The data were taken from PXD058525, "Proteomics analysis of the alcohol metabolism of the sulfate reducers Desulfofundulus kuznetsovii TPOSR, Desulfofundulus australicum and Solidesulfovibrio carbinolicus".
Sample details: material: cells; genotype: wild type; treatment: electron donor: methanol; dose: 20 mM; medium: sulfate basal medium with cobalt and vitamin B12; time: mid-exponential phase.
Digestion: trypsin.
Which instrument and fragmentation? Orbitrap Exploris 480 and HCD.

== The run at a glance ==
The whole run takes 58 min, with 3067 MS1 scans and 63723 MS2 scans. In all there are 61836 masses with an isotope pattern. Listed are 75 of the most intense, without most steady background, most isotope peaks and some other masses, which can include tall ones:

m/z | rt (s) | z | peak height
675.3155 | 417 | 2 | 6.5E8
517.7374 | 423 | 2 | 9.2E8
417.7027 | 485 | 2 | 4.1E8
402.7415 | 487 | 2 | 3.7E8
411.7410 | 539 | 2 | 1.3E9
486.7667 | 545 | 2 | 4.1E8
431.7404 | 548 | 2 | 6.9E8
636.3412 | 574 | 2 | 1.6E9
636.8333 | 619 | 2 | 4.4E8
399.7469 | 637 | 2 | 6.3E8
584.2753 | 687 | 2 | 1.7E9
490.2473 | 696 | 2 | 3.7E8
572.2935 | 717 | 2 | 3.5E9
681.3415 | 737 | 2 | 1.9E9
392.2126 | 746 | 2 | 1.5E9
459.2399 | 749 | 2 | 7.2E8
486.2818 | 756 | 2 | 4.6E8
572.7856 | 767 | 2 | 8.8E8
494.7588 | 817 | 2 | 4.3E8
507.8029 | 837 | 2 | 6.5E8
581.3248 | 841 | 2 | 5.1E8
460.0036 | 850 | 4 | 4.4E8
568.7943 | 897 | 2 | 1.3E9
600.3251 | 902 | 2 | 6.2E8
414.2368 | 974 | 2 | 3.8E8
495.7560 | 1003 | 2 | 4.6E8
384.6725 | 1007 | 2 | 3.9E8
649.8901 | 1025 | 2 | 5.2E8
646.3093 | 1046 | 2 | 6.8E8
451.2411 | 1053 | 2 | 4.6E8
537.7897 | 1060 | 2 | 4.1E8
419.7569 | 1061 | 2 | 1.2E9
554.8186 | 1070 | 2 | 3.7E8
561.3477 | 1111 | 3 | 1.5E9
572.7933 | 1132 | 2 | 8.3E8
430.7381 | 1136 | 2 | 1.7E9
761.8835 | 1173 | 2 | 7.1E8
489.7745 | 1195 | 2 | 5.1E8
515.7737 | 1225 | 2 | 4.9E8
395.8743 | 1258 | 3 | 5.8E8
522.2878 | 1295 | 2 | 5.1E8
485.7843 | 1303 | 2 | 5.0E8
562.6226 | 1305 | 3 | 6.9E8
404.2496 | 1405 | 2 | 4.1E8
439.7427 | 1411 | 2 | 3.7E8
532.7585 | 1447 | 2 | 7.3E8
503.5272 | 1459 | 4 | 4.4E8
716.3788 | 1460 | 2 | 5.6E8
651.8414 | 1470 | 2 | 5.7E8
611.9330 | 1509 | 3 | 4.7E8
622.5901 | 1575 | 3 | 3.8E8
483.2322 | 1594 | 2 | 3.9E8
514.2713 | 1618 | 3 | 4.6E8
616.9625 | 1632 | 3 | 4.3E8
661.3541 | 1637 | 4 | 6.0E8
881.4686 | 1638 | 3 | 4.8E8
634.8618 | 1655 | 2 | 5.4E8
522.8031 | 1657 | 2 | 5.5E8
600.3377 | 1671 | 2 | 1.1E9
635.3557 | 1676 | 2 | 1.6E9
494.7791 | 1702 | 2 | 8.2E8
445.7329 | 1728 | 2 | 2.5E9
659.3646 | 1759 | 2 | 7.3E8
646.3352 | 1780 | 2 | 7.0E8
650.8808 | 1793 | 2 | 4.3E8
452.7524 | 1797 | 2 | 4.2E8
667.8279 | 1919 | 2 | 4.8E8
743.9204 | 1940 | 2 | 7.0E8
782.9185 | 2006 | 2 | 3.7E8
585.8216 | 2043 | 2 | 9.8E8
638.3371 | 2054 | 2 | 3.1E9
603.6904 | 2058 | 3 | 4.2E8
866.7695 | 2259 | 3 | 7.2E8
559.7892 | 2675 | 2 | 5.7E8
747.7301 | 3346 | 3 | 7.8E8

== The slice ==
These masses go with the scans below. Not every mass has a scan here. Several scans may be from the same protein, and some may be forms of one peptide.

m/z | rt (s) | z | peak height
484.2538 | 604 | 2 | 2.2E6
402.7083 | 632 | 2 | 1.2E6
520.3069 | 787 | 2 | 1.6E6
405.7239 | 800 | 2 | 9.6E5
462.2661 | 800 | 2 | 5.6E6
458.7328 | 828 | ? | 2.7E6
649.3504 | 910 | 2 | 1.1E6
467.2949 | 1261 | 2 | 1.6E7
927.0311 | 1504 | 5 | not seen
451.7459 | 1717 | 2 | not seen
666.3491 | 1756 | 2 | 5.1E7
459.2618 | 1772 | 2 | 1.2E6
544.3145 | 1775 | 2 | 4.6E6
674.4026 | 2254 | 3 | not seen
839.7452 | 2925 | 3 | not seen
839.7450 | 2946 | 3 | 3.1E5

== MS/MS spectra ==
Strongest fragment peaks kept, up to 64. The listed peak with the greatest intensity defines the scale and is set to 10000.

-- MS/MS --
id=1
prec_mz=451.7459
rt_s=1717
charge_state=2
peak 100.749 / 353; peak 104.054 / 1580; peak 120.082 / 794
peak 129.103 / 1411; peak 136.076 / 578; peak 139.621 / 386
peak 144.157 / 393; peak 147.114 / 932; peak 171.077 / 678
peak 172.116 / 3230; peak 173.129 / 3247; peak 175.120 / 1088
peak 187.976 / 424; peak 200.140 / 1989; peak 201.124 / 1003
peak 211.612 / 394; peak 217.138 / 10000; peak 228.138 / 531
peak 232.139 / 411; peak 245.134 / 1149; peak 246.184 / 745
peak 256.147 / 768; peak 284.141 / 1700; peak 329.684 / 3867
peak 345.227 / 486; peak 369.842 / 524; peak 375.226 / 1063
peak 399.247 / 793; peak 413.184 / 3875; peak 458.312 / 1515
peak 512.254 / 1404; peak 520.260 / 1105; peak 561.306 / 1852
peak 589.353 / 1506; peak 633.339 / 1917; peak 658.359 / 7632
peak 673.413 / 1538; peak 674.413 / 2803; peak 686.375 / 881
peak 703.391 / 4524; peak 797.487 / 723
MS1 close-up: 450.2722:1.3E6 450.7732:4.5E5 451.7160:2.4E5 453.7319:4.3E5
Rank 1: MIPWEVK, probability 98%
Fragment assignments:
147.11	y1
246.18	y2
375.23	y3
561.31	y4
658.36	y5
329.68	y5(2+)
245.13	b2
129.10	y1-H2O
217.14	a2
256.15	int(PW-CO)
284.14	int(PW)
413.18	int(PWE)
512.25	int(PWEV)
104.05	imm(M)

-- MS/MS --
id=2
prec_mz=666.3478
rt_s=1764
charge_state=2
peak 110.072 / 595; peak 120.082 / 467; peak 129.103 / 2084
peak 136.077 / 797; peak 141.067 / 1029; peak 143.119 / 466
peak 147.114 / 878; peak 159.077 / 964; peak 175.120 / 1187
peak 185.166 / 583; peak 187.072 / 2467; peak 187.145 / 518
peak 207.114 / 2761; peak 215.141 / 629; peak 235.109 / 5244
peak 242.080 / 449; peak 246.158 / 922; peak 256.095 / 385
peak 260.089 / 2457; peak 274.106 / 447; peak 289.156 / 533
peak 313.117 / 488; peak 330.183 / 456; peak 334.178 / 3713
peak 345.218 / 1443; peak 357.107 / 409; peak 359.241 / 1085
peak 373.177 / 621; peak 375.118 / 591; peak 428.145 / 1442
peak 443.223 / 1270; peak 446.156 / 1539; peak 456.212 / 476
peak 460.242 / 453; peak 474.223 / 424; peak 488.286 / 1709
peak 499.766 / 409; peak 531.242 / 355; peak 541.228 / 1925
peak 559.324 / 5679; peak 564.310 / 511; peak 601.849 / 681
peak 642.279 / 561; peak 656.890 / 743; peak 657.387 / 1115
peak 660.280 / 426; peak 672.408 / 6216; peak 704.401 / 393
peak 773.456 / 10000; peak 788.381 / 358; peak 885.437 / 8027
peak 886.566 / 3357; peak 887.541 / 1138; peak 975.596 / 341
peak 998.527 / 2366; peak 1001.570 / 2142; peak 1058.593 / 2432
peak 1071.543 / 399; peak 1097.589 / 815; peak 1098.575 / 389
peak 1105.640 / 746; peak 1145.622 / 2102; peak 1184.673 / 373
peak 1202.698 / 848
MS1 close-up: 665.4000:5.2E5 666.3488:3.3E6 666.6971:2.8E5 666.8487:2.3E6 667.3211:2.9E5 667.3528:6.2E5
Rank 1: ADSGDLTLAEIAR, probability 99%
Fragment assignments:
175.12	y1
246.16	y2
359.24	y3
488.29	y4
559.32	y5
672.41	y6
773.46	y7
1001.57	y9
1058.59	y10
1145.62	y11
187.07	b2
274.11	b3
446.16	b5
660.28	b7
564.31	y11-H2O(2+)
256.10	b3-H2O
313.12	b4-H2O
428.15	b5-H2O
541.23	b6-H2O
642.28	b7-H2O
159.08	a2
187.15	int(LT-CO)
215.14	int(LT)
242.08	int(DSG-H2O)
260.09	int(DSG)
373.18	int(SGDL)
375.12	int(DSGD)
Likely also present: SFVLPDNVDPTK [z=2] - y1 147.11, b2 235.11, b3 334.18, y3 345.22, y4 460.24, y7 788.38, y8 885.44, y9 998.53, y10 1097.59

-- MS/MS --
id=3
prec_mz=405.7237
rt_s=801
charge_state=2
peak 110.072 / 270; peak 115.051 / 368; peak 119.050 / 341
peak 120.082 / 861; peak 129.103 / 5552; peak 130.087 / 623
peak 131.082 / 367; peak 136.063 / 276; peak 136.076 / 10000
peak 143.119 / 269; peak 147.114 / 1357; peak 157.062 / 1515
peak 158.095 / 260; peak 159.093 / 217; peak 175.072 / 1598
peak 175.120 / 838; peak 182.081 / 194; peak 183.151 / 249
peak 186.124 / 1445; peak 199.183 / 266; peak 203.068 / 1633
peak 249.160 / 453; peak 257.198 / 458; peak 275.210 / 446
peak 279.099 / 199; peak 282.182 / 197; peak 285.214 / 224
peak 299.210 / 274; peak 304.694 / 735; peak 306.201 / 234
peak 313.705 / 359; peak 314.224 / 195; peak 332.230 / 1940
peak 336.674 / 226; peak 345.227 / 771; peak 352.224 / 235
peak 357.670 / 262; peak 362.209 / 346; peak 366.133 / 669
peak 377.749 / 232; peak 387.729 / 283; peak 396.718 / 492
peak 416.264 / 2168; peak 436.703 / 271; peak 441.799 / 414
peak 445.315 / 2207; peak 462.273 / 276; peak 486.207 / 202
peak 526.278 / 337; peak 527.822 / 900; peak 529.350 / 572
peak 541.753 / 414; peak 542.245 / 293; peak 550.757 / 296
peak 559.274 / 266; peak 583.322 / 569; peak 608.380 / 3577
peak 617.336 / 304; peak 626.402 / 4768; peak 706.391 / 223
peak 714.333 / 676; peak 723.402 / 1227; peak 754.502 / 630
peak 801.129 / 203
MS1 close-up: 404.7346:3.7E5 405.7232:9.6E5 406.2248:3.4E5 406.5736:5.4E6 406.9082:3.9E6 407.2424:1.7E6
Rank 1: SDYLGKK, probability 99%
Fragment assignments:
147.11	y1
275.21	y2
332.23	y3
445.32	y4
608.38	y5
304.69	y5(2+)
723.40	y6
362.21	y6(2+)
203.07	b2
366.13	b3
129.10	y1-H2O
130.09	y1-NH3
257.20	y2-H2O
706.39	y6-NH3
175.07	a2
396.72	prec-H2O(2+)
186.12	int(GK)
279.10	int(DY)
299.21	int(LGK)
462.27	int(YLGK)
136.08	imm(Y)

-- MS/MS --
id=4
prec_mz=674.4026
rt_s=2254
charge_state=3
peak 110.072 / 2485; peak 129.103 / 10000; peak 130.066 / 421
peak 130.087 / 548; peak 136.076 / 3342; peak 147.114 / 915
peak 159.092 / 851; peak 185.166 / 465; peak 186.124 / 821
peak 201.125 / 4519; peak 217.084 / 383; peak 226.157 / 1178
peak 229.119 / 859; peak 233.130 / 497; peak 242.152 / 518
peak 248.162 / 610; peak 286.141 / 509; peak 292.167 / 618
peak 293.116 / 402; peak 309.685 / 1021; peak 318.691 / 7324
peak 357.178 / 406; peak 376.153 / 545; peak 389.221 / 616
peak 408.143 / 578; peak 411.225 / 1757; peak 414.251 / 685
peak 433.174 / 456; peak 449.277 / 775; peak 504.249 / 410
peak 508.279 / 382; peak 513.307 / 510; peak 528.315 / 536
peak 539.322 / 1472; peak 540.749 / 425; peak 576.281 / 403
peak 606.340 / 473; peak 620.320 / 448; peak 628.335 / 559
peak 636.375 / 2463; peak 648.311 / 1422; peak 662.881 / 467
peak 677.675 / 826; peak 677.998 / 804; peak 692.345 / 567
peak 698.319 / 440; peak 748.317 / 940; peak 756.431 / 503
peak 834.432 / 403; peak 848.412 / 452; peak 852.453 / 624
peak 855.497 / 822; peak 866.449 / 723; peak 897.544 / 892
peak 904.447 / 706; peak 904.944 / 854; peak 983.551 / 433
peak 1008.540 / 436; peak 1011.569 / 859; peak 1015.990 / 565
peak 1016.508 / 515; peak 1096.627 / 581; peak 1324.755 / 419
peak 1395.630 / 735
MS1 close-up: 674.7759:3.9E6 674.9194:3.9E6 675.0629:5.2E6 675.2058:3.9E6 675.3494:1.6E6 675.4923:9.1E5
Rank 1: unassigned

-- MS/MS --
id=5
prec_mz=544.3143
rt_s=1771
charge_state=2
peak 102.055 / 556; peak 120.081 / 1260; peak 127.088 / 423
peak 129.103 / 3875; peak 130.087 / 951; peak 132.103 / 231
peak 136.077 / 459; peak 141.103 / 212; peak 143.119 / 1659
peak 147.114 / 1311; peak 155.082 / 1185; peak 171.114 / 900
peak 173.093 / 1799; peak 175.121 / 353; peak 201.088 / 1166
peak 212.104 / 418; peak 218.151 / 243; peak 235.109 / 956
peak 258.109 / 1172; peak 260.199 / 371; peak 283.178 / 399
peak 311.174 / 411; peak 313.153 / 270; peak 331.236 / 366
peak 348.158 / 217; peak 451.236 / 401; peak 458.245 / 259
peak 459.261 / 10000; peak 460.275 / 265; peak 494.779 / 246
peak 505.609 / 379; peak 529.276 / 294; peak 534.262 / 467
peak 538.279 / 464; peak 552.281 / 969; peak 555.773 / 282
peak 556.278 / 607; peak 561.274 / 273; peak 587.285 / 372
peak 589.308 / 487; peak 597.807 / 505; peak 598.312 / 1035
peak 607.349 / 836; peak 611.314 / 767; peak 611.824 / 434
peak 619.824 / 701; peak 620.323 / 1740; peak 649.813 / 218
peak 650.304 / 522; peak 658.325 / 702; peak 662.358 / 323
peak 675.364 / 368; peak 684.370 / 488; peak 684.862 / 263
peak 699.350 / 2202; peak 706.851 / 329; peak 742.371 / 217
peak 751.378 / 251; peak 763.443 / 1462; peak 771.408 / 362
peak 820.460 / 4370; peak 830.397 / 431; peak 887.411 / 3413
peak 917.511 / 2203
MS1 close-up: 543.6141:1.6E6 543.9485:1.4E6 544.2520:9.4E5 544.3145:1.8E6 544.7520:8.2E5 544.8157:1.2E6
Rank 1: VAPGGVFEALK, probability 99%
Fragment assignments:
147.11	y1
260.20	y2
331.24	y3
460.28	y4
607.35	y5
763.44	y7
820.46	y8
917.51	y9
459.26	y9(2+)
494.78	y10(2+)
171.11	b2
129.10	y1-H2O
130.09	y1-NH3
143.12	a2
127.09	int(PG-CO)
155.08	int(PG)
212.10	int(PGG)
311.17	int(PGGV)
348.16	int(FEA)
458.25	int(PGGVF)
587.29	int(PGGVFE)
102.06	imm(E)
120.08	imm(F)
Likely also present: AEGMFTFER [z=2] - y1 175.12, b2 201.09, b3 258.11, y3 451.24, y4 552.28, y5 699.35, y7 887.41

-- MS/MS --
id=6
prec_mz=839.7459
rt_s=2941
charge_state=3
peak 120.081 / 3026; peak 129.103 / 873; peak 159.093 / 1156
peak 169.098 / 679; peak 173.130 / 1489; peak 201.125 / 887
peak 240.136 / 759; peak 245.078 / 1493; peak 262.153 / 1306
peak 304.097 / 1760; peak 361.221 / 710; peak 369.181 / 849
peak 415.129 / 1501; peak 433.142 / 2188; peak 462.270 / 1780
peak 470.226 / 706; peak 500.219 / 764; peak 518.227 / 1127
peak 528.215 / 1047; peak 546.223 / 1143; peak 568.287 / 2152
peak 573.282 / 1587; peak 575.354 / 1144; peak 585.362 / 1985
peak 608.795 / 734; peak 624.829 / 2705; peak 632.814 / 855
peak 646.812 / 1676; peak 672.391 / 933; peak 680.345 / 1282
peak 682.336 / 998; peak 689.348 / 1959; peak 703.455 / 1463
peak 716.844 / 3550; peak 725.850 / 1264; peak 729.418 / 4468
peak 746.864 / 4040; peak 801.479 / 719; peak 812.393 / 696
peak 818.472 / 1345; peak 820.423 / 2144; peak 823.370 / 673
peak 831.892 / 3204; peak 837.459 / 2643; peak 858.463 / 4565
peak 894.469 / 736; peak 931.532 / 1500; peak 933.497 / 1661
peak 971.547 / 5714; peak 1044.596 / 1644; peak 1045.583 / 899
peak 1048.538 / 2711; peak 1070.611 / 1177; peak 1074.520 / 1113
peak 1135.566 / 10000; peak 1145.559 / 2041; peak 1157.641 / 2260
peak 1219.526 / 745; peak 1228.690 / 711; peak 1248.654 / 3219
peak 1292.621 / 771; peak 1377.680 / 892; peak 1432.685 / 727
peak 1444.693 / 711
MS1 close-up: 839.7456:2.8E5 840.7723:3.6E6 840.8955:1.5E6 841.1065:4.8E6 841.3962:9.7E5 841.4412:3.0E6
Rank 1: QMGDLWFPVASDFWPHGSLAQK, probability 60%
Fragment assignments:
837.46	y8
820.42	y15(2+)
1074.52	b9
1145.56	b10
129.10	y1-H2O
415.13	b4-NH3
528.22	b5-NH3
120.08	imm(F)
159.09	imm(W)

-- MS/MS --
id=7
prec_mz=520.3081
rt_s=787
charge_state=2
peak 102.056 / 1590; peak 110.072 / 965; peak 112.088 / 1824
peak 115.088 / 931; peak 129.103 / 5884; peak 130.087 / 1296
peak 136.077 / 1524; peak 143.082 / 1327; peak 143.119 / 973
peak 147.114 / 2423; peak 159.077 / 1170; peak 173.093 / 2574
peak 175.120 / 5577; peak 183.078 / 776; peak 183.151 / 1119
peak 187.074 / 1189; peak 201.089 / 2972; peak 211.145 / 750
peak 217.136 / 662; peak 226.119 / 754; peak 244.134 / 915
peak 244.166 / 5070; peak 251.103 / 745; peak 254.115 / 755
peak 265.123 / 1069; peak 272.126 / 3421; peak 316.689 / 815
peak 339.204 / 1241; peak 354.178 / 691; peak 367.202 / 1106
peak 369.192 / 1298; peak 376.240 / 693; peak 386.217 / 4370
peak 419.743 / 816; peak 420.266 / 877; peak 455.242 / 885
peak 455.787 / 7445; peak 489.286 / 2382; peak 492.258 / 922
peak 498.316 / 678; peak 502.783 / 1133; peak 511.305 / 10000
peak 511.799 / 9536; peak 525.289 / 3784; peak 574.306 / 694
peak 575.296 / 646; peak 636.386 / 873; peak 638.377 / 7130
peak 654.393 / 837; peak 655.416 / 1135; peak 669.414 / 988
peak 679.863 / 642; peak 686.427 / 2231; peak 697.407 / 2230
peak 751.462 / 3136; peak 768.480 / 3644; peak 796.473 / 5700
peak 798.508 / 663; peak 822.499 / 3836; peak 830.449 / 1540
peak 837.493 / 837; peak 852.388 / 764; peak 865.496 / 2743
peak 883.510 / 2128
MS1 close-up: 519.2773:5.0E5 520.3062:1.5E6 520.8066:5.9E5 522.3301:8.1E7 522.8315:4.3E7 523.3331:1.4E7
Rank 1: EAALLRPNR, probability 99%
Fragment assignments:
175.12	y1
386.22	y3
768.48	y6
420.27	y7(2+)
455.79	y8(2+)
201.09	b2
272.13	b3
654.39	b6
865.50	b8
369.19	y3-NH3
525.29	y4-NH3
638.38	y5-NH3
751.46	y6-NH3
376.24	y6-NH3(2+)
822.50	y7-NH3
183.08	b2-H2O
254.12	b3-H2O
367.20	b4-H2O
636.39	b6-H2O
102.06	a1
173.09	a2
244.13	a3
837.49	a8
511.31	prec-H2O(2+)
511.80	prec-NH3(2+)
115.09	int(AA-CO)
143.08	int(AA)
112.09	imm(R-NH3)

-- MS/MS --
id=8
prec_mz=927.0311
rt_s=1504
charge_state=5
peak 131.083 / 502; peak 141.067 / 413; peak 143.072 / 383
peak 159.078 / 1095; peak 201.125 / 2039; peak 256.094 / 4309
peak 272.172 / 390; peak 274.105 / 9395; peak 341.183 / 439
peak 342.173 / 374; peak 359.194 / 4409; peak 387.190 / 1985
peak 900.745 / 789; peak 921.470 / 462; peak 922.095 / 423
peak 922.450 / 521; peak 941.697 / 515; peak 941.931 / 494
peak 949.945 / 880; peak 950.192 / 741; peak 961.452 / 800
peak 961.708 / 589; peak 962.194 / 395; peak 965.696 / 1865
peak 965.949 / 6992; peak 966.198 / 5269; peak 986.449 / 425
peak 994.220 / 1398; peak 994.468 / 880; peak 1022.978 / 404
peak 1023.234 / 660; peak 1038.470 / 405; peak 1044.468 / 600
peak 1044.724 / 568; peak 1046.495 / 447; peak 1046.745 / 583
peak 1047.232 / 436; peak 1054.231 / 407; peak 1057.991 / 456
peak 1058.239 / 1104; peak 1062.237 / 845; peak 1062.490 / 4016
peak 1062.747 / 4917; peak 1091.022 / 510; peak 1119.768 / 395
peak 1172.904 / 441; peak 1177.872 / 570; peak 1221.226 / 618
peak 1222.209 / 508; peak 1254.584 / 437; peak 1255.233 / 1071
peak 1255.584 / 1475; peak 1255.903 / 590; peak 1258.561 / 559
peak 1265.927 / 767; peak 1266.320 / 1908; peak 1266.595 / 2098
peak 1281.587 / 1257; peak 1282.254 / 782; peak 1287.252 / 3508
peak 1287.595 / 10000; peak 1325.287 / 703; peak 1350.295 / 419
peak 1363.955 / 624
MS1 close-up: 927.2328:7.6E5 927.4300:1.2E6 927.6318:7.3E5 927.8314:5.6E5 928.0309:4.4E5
Rank 1: unidentified

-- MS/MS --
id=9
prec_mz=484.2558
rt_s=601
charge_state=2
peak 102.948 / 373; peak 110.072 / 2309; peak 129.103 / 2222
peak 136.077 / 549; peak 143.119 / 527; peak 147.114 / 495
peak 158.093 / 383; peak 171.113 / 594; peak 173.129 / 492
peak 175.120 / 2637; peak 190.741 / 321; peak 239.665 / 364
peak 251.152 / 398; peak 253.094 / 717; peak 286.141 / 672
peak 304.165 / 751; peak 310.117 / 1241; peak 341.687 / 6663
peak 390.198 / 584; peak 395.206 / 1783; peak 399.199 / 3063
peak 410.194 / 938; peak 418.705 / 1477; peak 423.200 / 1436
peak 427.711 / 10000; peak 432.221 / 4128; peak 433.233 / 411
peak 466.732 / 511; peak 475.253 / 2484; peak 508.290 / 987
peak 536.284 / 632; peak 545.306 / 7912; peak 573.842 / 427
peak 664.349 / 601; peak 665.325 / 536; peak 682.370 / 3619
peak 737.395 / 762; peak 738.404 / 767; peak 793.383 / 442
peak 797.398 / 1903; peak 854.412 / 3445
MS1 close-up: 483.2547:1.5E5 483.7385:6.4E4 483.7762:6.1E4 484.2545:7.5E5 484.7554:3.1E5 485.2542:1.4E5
Rank 1: LGDHLQER, probability 99%
Fragment assignments:
175.12	y1
304.17	y2
432.22	y3
545.31	y4
682.37	y5
341.69	y5(2+)
797.40	y6
399.20	y6(2+)
854.41	y7
427.71	y7(2+)
171.11	b2
286.14	b3
423.20	b4
536.28	b5
664.35	b6
793.38	b7
158.09	y1-NH3
390.20	y6-H2O(2+)
418.71	y7-H2O(2+)
143.12	a2
395.21	a4
508.29	a5
475.25	prec-H2O(2+)
251.15	int(HL)
253.09	int(DH)
310.12	int(GDH)
110.07	imm(H)

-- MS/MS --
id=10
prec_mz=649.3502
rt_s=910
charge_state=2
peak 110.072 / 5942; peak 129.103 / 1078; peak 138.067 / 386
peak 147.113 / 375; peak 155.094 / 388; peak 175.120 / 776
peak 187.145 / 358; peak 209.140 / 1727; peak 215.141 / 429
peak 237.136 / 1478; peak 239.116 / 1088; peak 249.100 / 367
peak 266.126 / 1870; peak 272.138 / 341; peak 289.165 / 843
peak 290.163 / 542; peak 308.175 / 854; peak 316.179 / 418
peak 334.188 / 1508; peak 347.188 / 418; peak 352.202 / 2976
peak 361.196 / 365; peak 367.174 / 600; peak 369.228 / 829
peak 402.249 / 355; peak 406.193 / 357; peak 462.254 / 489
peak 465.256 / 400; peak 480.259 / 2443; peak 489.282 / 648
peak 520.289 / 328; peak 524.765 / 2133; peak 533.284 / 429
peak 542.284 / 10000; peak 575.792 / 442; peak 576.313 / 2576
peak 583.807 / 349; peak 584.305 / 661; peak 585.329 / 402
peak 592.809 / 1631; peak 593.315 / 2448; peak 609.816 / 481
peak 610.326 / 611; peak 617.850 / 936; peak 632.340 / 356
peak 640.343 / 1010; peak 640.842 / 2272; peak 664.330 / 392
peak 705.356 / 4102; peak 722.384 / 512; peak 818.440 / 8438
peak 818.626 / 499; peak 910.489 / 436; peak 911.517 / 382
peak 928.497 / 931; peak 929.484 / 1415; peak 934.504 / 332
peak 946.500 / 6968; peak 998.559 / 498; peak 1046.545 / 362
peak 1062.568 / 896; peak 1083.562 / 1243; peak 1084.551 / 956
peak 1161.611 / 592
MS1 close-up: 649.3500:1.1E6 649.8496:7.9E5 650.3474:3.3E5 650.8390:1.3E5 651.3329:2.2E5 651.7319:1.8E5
Rank 1: LTHQLESSIGGR, probability 99%
Fragment assignments:
175.12	y1
289.17	y3
402.25	y4
489.28	y5
576.31	y6
705.36	y7
818.44	y8
946.50	y9
1083.56	y10
542.28	y10(2+)
592.81	y11(2+)
215.14	b2
352.20	b3
480.26	b4
722.38	b6
272.14	y3-NH3
928.50	y9-H2O
929.48	y9-NH3
533.28	y10-H2O(2+)
583.81	y11-H2O(2+)
334.19	b3-H2O
462.25	b4-H2O
187.15	a2
640.34	prec-H2O(2+)
640.84	prec-NH3(2+)
239.12	int(TH)
266.13	int(HQ)
367.17	int(THQ)
110.07	imm(H)

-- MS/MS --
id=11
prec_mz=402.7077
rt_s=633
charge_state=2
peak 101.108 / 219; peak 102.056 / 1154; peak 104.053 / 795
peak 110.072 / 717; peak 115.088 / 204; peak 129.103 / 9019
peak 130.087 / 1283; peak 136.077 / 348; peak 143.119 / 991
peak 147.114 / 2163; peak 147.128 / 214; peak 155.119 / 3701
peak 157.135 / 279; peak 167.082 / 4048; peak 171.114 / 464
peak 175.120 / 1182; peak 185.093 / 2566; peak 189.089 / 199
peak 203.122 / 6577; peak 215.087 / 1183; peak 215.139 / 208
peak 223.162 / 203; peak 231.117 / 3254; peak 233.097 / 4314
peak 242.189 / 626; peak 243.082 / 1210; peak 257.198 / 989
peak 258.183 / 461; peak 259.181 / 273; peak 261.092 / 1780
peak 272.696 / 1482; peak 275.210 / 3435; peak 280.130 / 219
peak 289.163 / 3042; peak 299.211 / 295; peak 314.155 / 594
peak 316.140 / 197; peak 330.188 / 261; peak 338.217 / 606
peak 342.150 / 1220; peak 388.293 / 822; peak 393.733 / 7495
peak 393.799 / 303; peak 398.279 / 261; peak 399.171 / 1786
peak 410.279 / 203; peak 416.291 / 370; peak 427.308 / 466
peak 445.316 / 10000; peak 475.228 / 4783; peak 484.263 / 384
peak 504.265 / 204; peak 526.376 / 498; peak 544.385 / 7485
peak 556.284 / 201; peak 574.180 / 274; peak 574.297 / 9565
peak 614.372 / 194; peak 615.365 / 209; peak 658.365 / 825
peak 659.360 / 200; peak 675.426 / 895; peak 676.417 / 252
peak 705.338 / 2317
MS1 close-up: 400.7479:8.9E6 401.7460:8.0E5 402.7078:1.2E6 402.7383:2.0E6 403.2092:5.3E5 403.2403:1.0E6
Rank 1: VMVADGGR, probability 98%
Fragment assignments:
175.12	y1
289.16	y3
475.23	y5
574.30	y6
705.34	y7
231.12	b2
330.19	b3
556.28	y6-H2O
203.12	a2
104.05	imm(M)
Likely also present: EMVGIKK [z=2] - y1 147.11, b2 261.09, y2 275.21, y3 388.29, y4 445.32, y5 544.39, b6 658.37, y6 675.43

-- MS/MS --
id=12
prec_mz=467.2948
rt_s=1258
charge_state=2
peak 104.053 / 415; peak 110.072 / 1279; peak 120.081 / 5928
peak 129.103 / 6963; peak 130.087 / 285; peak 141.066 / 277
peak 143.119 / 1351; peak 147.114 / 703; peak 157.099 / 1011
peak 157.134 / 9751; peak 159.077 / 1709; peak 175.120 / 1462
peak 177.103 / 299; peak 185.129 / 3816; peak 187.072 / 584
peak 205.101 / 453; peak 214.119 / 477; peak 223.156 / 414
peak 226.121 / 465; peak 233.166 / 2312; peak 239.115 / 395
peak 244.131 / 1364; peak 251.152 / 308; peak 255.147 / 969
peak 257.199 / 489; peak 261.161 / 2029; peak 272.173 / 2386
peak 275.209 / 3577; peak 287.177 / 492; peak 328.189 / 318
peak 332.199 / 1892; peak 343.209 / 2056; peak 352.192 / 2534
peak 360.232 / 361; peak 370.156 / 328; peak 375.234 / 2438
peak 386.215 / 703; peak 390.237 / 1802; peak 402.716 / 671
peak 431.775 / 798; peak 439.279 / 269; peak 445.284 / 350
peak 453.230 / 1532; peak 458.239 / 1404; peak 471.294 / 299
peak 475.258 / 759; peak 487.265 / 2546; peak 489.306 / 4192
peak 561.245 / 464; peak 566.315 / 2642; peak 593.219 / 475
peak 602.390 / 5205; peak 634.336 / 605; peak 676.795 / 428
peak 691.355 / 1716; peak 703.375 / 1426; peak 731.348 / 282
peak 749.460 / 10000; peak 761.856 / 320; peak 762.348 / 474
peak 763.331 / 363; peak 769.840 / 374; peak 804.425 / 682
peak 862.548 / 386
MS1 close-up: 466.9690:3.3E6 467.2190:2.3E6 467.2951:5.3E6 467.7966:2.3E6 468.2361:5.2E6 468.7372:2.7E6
Rank 1: ALFLVDKK, probability 99%
Fragment assignments:
147.11	y1
275.21	y2
390.24	y3
489.31	y4
602.39	y5
749.46	y6
375.23	y6(2+)
862.55	y7
431.78	y7(2+)
185.13	b2
332.20	b3
445.28	b4
129.10	y1-H2O
130.09	y1-NH3
257.20	y2-H2O
471.29	y4-H2O
157.13	a2
233.17	int(LF-CO)
244.13	int(DK)
261.16	int(LF)
328.19	int(LVD)
360.23	int(FLV)
475.26	int(FLVD)
120.08	imm(F)

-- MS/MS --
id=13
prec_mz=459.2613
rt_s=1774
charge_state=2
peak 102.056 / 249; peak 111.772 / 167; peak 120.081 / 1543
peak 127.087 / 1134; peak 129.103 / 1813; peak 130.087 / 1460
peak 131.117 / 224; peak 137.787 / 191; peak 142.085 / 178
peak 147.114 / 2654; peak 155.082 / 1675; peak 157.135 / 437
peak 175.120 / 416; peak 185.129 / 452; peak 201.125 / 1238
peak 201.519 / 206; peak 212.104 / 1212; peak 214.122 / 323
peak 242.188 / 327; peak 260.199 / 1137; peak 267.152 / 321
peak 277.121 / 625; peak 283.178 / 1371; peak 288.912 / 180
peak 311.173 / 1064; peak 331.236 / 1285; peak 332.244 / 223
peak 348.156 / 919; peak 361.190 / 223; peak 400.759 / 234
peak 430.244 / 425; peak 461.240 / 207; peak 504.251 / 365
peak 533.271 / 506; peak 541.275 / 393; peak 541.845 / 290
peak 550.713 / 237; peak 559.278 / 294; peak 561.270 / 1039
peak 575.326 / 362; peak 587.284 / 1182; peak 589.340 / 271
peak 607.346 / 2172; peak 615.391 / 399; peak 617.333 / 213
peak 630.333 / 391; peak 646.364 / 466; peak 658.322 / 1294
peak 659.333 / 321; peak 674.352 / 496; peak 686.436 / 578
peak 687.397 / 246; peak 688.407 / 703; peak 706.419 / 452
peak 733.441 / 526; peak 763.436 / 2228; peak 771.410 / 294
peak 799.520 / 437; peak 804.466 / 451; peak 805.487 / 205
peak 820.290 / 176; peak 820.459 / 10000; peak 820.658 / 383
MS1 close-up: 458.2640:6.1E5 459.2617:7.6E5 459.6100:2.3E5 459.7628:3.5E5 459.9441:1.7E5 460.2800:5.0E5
Compared with scan 5, the neutral mass is about 170.11 Da lighter. Recurring here: scan 5's y1, y2, y3, y5, y7 and y8.
Rank 1: PGGVFEALK, probability 99%
Fragment assignments:
147.11	y1
260.20	y2
331.24	y3
607.35	y5
706.42	y6
763.44	y7
820.46	y8
155.08	b2
212.10	b3
311.17	b4
587.28	b6
658.32	b7
771.41	b8
129.10	y1-H2O
130.09	y1-NH3
242.19	y2-H2O
589.34	y5-H2O
688.41	y6-H2O
127.09	a2
283.18	a4
157.14	int(AL-CO)
185.13	int(AL)
214.12	int(GGV)
277.12	int(FE)
348.16	int(FEA)
361.19	int(GGVF)
461.24	int(FEAL)
102.06	imm(E)
120.08	imm(F)

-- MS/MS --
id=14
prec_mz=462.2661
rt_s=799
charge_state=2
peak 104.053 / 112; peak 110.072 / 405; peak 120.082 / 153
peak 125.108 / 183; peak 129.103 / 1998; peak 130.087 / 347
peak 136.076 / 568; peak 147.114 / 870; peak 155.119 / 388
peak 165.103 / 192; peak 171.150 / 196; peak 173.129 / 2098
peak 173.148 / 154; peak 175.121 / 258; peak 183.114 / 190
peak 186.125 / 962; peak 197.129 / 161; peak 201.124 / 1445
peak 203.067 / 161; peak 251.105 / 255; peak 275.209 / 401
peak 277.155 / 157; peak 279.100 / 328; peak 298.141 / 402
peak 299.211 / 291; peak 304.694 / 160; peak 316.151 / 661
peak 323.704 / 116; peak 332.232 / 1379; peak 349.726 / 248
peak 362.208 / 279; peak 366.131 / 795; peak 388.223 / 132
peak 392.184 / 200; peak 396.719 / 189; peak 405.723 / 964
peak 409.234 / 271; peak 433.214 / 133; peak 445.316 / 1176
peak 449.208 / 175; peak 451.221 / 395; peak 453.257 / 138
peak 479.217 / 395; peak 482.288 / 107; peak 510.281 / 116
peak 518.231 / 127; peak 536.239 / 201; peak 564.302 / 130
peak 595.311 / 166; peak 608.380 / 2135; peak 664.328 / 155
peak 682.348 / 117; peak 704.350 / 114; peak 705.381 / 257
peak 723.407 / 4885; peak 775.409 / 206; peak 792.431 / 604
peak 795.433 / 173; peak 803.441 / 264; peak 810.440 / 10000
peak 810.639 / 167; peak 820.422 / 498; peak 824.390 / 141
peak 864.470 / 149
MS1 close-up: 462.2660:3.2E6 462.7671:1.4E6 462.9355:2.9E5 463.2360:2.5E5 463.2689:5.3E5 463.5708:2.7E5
Relative to scan 3, this peptide measures about 113.08 Da heavier. The two peak together, so the shorter may have broken off the longer in the ion source. Recurring here: scan 3's y1, y2, y3, y4, y5, y5(2+), y6 and y6(2+). Shifted by that mass: that scan's b2 to 316.15 (b3 here), b3 to 479.22 (b4 here).
Rank 1: LSDYLGKK, probability 99%
Fragment assignments:
147.11	y1
275.21	y2
332.23	y3
445.32	y4
608.38	y5
304.69	y5(2+)
723.41	y6
362.21	y6(2+)
810.44	y7
405.72	y7(2+)
201.12	b2
316.15	b3
479.22	b4
129.10	y1-H2O
130.09	y1-NH3
792.43	y7-H2O
396.72	y7-H2O(2+)
183.11	b2-H2O
298.14	b3-H2O
173.13	a2
451.22	a4
453.26	prec-H2O(2+)
186.13	int(GK)
203.07	int(SD)
251.11	int(DY-CO)
277.16	int(YL)
279.10	int(DY)
299.21	int(LGK)
366.13	int(SDY)
392.18	int(DYL)
449.21	int(DYLG)
136.08	imm(Y)

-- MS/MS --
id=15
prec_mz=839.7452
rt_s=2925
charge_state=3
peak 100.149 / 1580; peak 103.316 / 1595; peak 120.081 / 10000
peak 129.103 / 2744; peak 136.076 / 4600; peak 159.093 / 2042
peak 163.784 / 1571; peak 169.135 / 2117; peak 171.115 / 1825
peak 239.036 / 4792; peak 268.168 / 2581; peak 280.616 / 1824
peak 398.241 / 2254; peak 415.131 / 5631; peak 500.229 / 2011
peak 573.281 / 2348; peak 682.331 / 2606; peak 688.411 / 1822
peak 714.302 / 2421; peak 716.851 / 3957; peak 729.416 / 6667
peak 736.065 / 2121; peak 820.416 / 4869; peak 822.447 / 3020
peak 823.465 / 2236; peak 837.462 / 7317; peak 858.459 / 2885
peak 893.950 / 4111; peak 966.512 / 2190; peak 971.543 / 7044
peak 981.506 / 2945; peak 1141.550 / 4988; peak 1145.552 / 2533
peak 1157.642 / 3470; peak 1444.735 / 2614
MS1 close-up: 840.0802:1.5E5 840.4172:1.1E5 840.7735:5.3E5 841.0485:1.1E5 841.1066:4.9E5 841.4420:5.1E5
Rank 1: QMGDLWFPVASDFWPHGSLAQK, probability 60%
Fragment assignments:
837.46	y8
820.42	y15(2+)
893.95	y16(2+)
1145.55	b10
129.10	y1-H2O
415.13	b4-NH3
714.30	b6-NH3
268.17	int(PVA)
120.08	imm(F)
159.09	imm(W)

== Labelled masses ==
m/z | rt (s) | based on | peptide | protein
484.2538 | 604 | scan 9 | LGDHLQER | Flavinylation-associated cytochrome domain-containing protein (A0A4P6HI78)
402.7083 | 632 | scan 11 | VMVADGGR | histidine kinase (A0A4P6HHG9)
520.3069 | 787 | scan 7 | EAALLRPNR | histidine kinase (A0A4P6HHG9)
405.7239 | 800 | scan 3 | SDYLGKK | Peroxiredoxin (A0A4P6HPK4)
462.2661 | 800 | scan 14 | LSDYLGKK | Peroxiredoxin (A0A4P6HPK4)
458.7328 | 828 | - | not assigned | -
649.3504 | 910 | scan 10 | LTHQLESSIGGR | histidine kinase (A0A4P6HHG9)
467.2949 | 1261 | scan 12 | ALFLVDKK | Peroxiredoxin (A0A4P6HPK4)
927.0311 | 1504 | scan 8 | not assigned | -
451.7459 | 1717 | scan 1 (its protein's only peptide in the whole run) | MIPWEVK | DUF2442 domain-containing protein (A0A4P6HIX0) (rests on one peptide)
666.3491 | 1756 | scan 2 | ADSGDLTLAEIAR | Flavinylation-associated cytochrome domain-containing protein (A0A4P6HI78)
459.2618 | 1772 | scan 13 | PGGVFEALK | Flavinylation-associated cytochrome domain-containing protein (A0A4P6HI78)
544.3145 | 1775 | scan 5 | VAPGGVFEALK | Flavinylation-associated cytochrome domain-containing protein (A0A4P6HI78)
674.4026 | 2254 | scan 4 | not assigned | -
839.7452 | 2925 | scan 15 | QMGDLWFPVASDFWPHGSLAQK (uncertain) | Peroxiredoxin (A0A4P6HPK4), if the peptide is right
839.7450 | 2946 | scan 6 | QMGDLWFPVASDFWPHGSLAQK (uncertain) | Peroxiredoxin (A0A4P6HPK4), if the peptide is right

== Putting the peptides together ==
- Scans 2, 5, 9 and 13: 4 peptides of Flavinylation-associated cytochrome domain-containing protein (C3Y92_02755, A0A4P6HI78, Solidesulfovibrio carbinolicus). These scans cover residues 119-126, 169-181 and 185-195 of its 503 residues.
- Scans 3, 12 and 14: 3 peptides of Peroxiredoxin (C3Y92_16240, A0A4P6HPK4, Solidesulfovibrio carbinolicus). These scans cover residues 75-82 and 169-176 of its 207 residues. Scans 6 and 15 may belong here too.
- Scans 7, 10 and 11: 3 peptides of histidine kinase (C3Y92_00475, A0A4P6HHG9, Solidesulfovibrio carbinolicus). These scans cover residues 412-420, 539-550 and 609-616 of its 662 residues.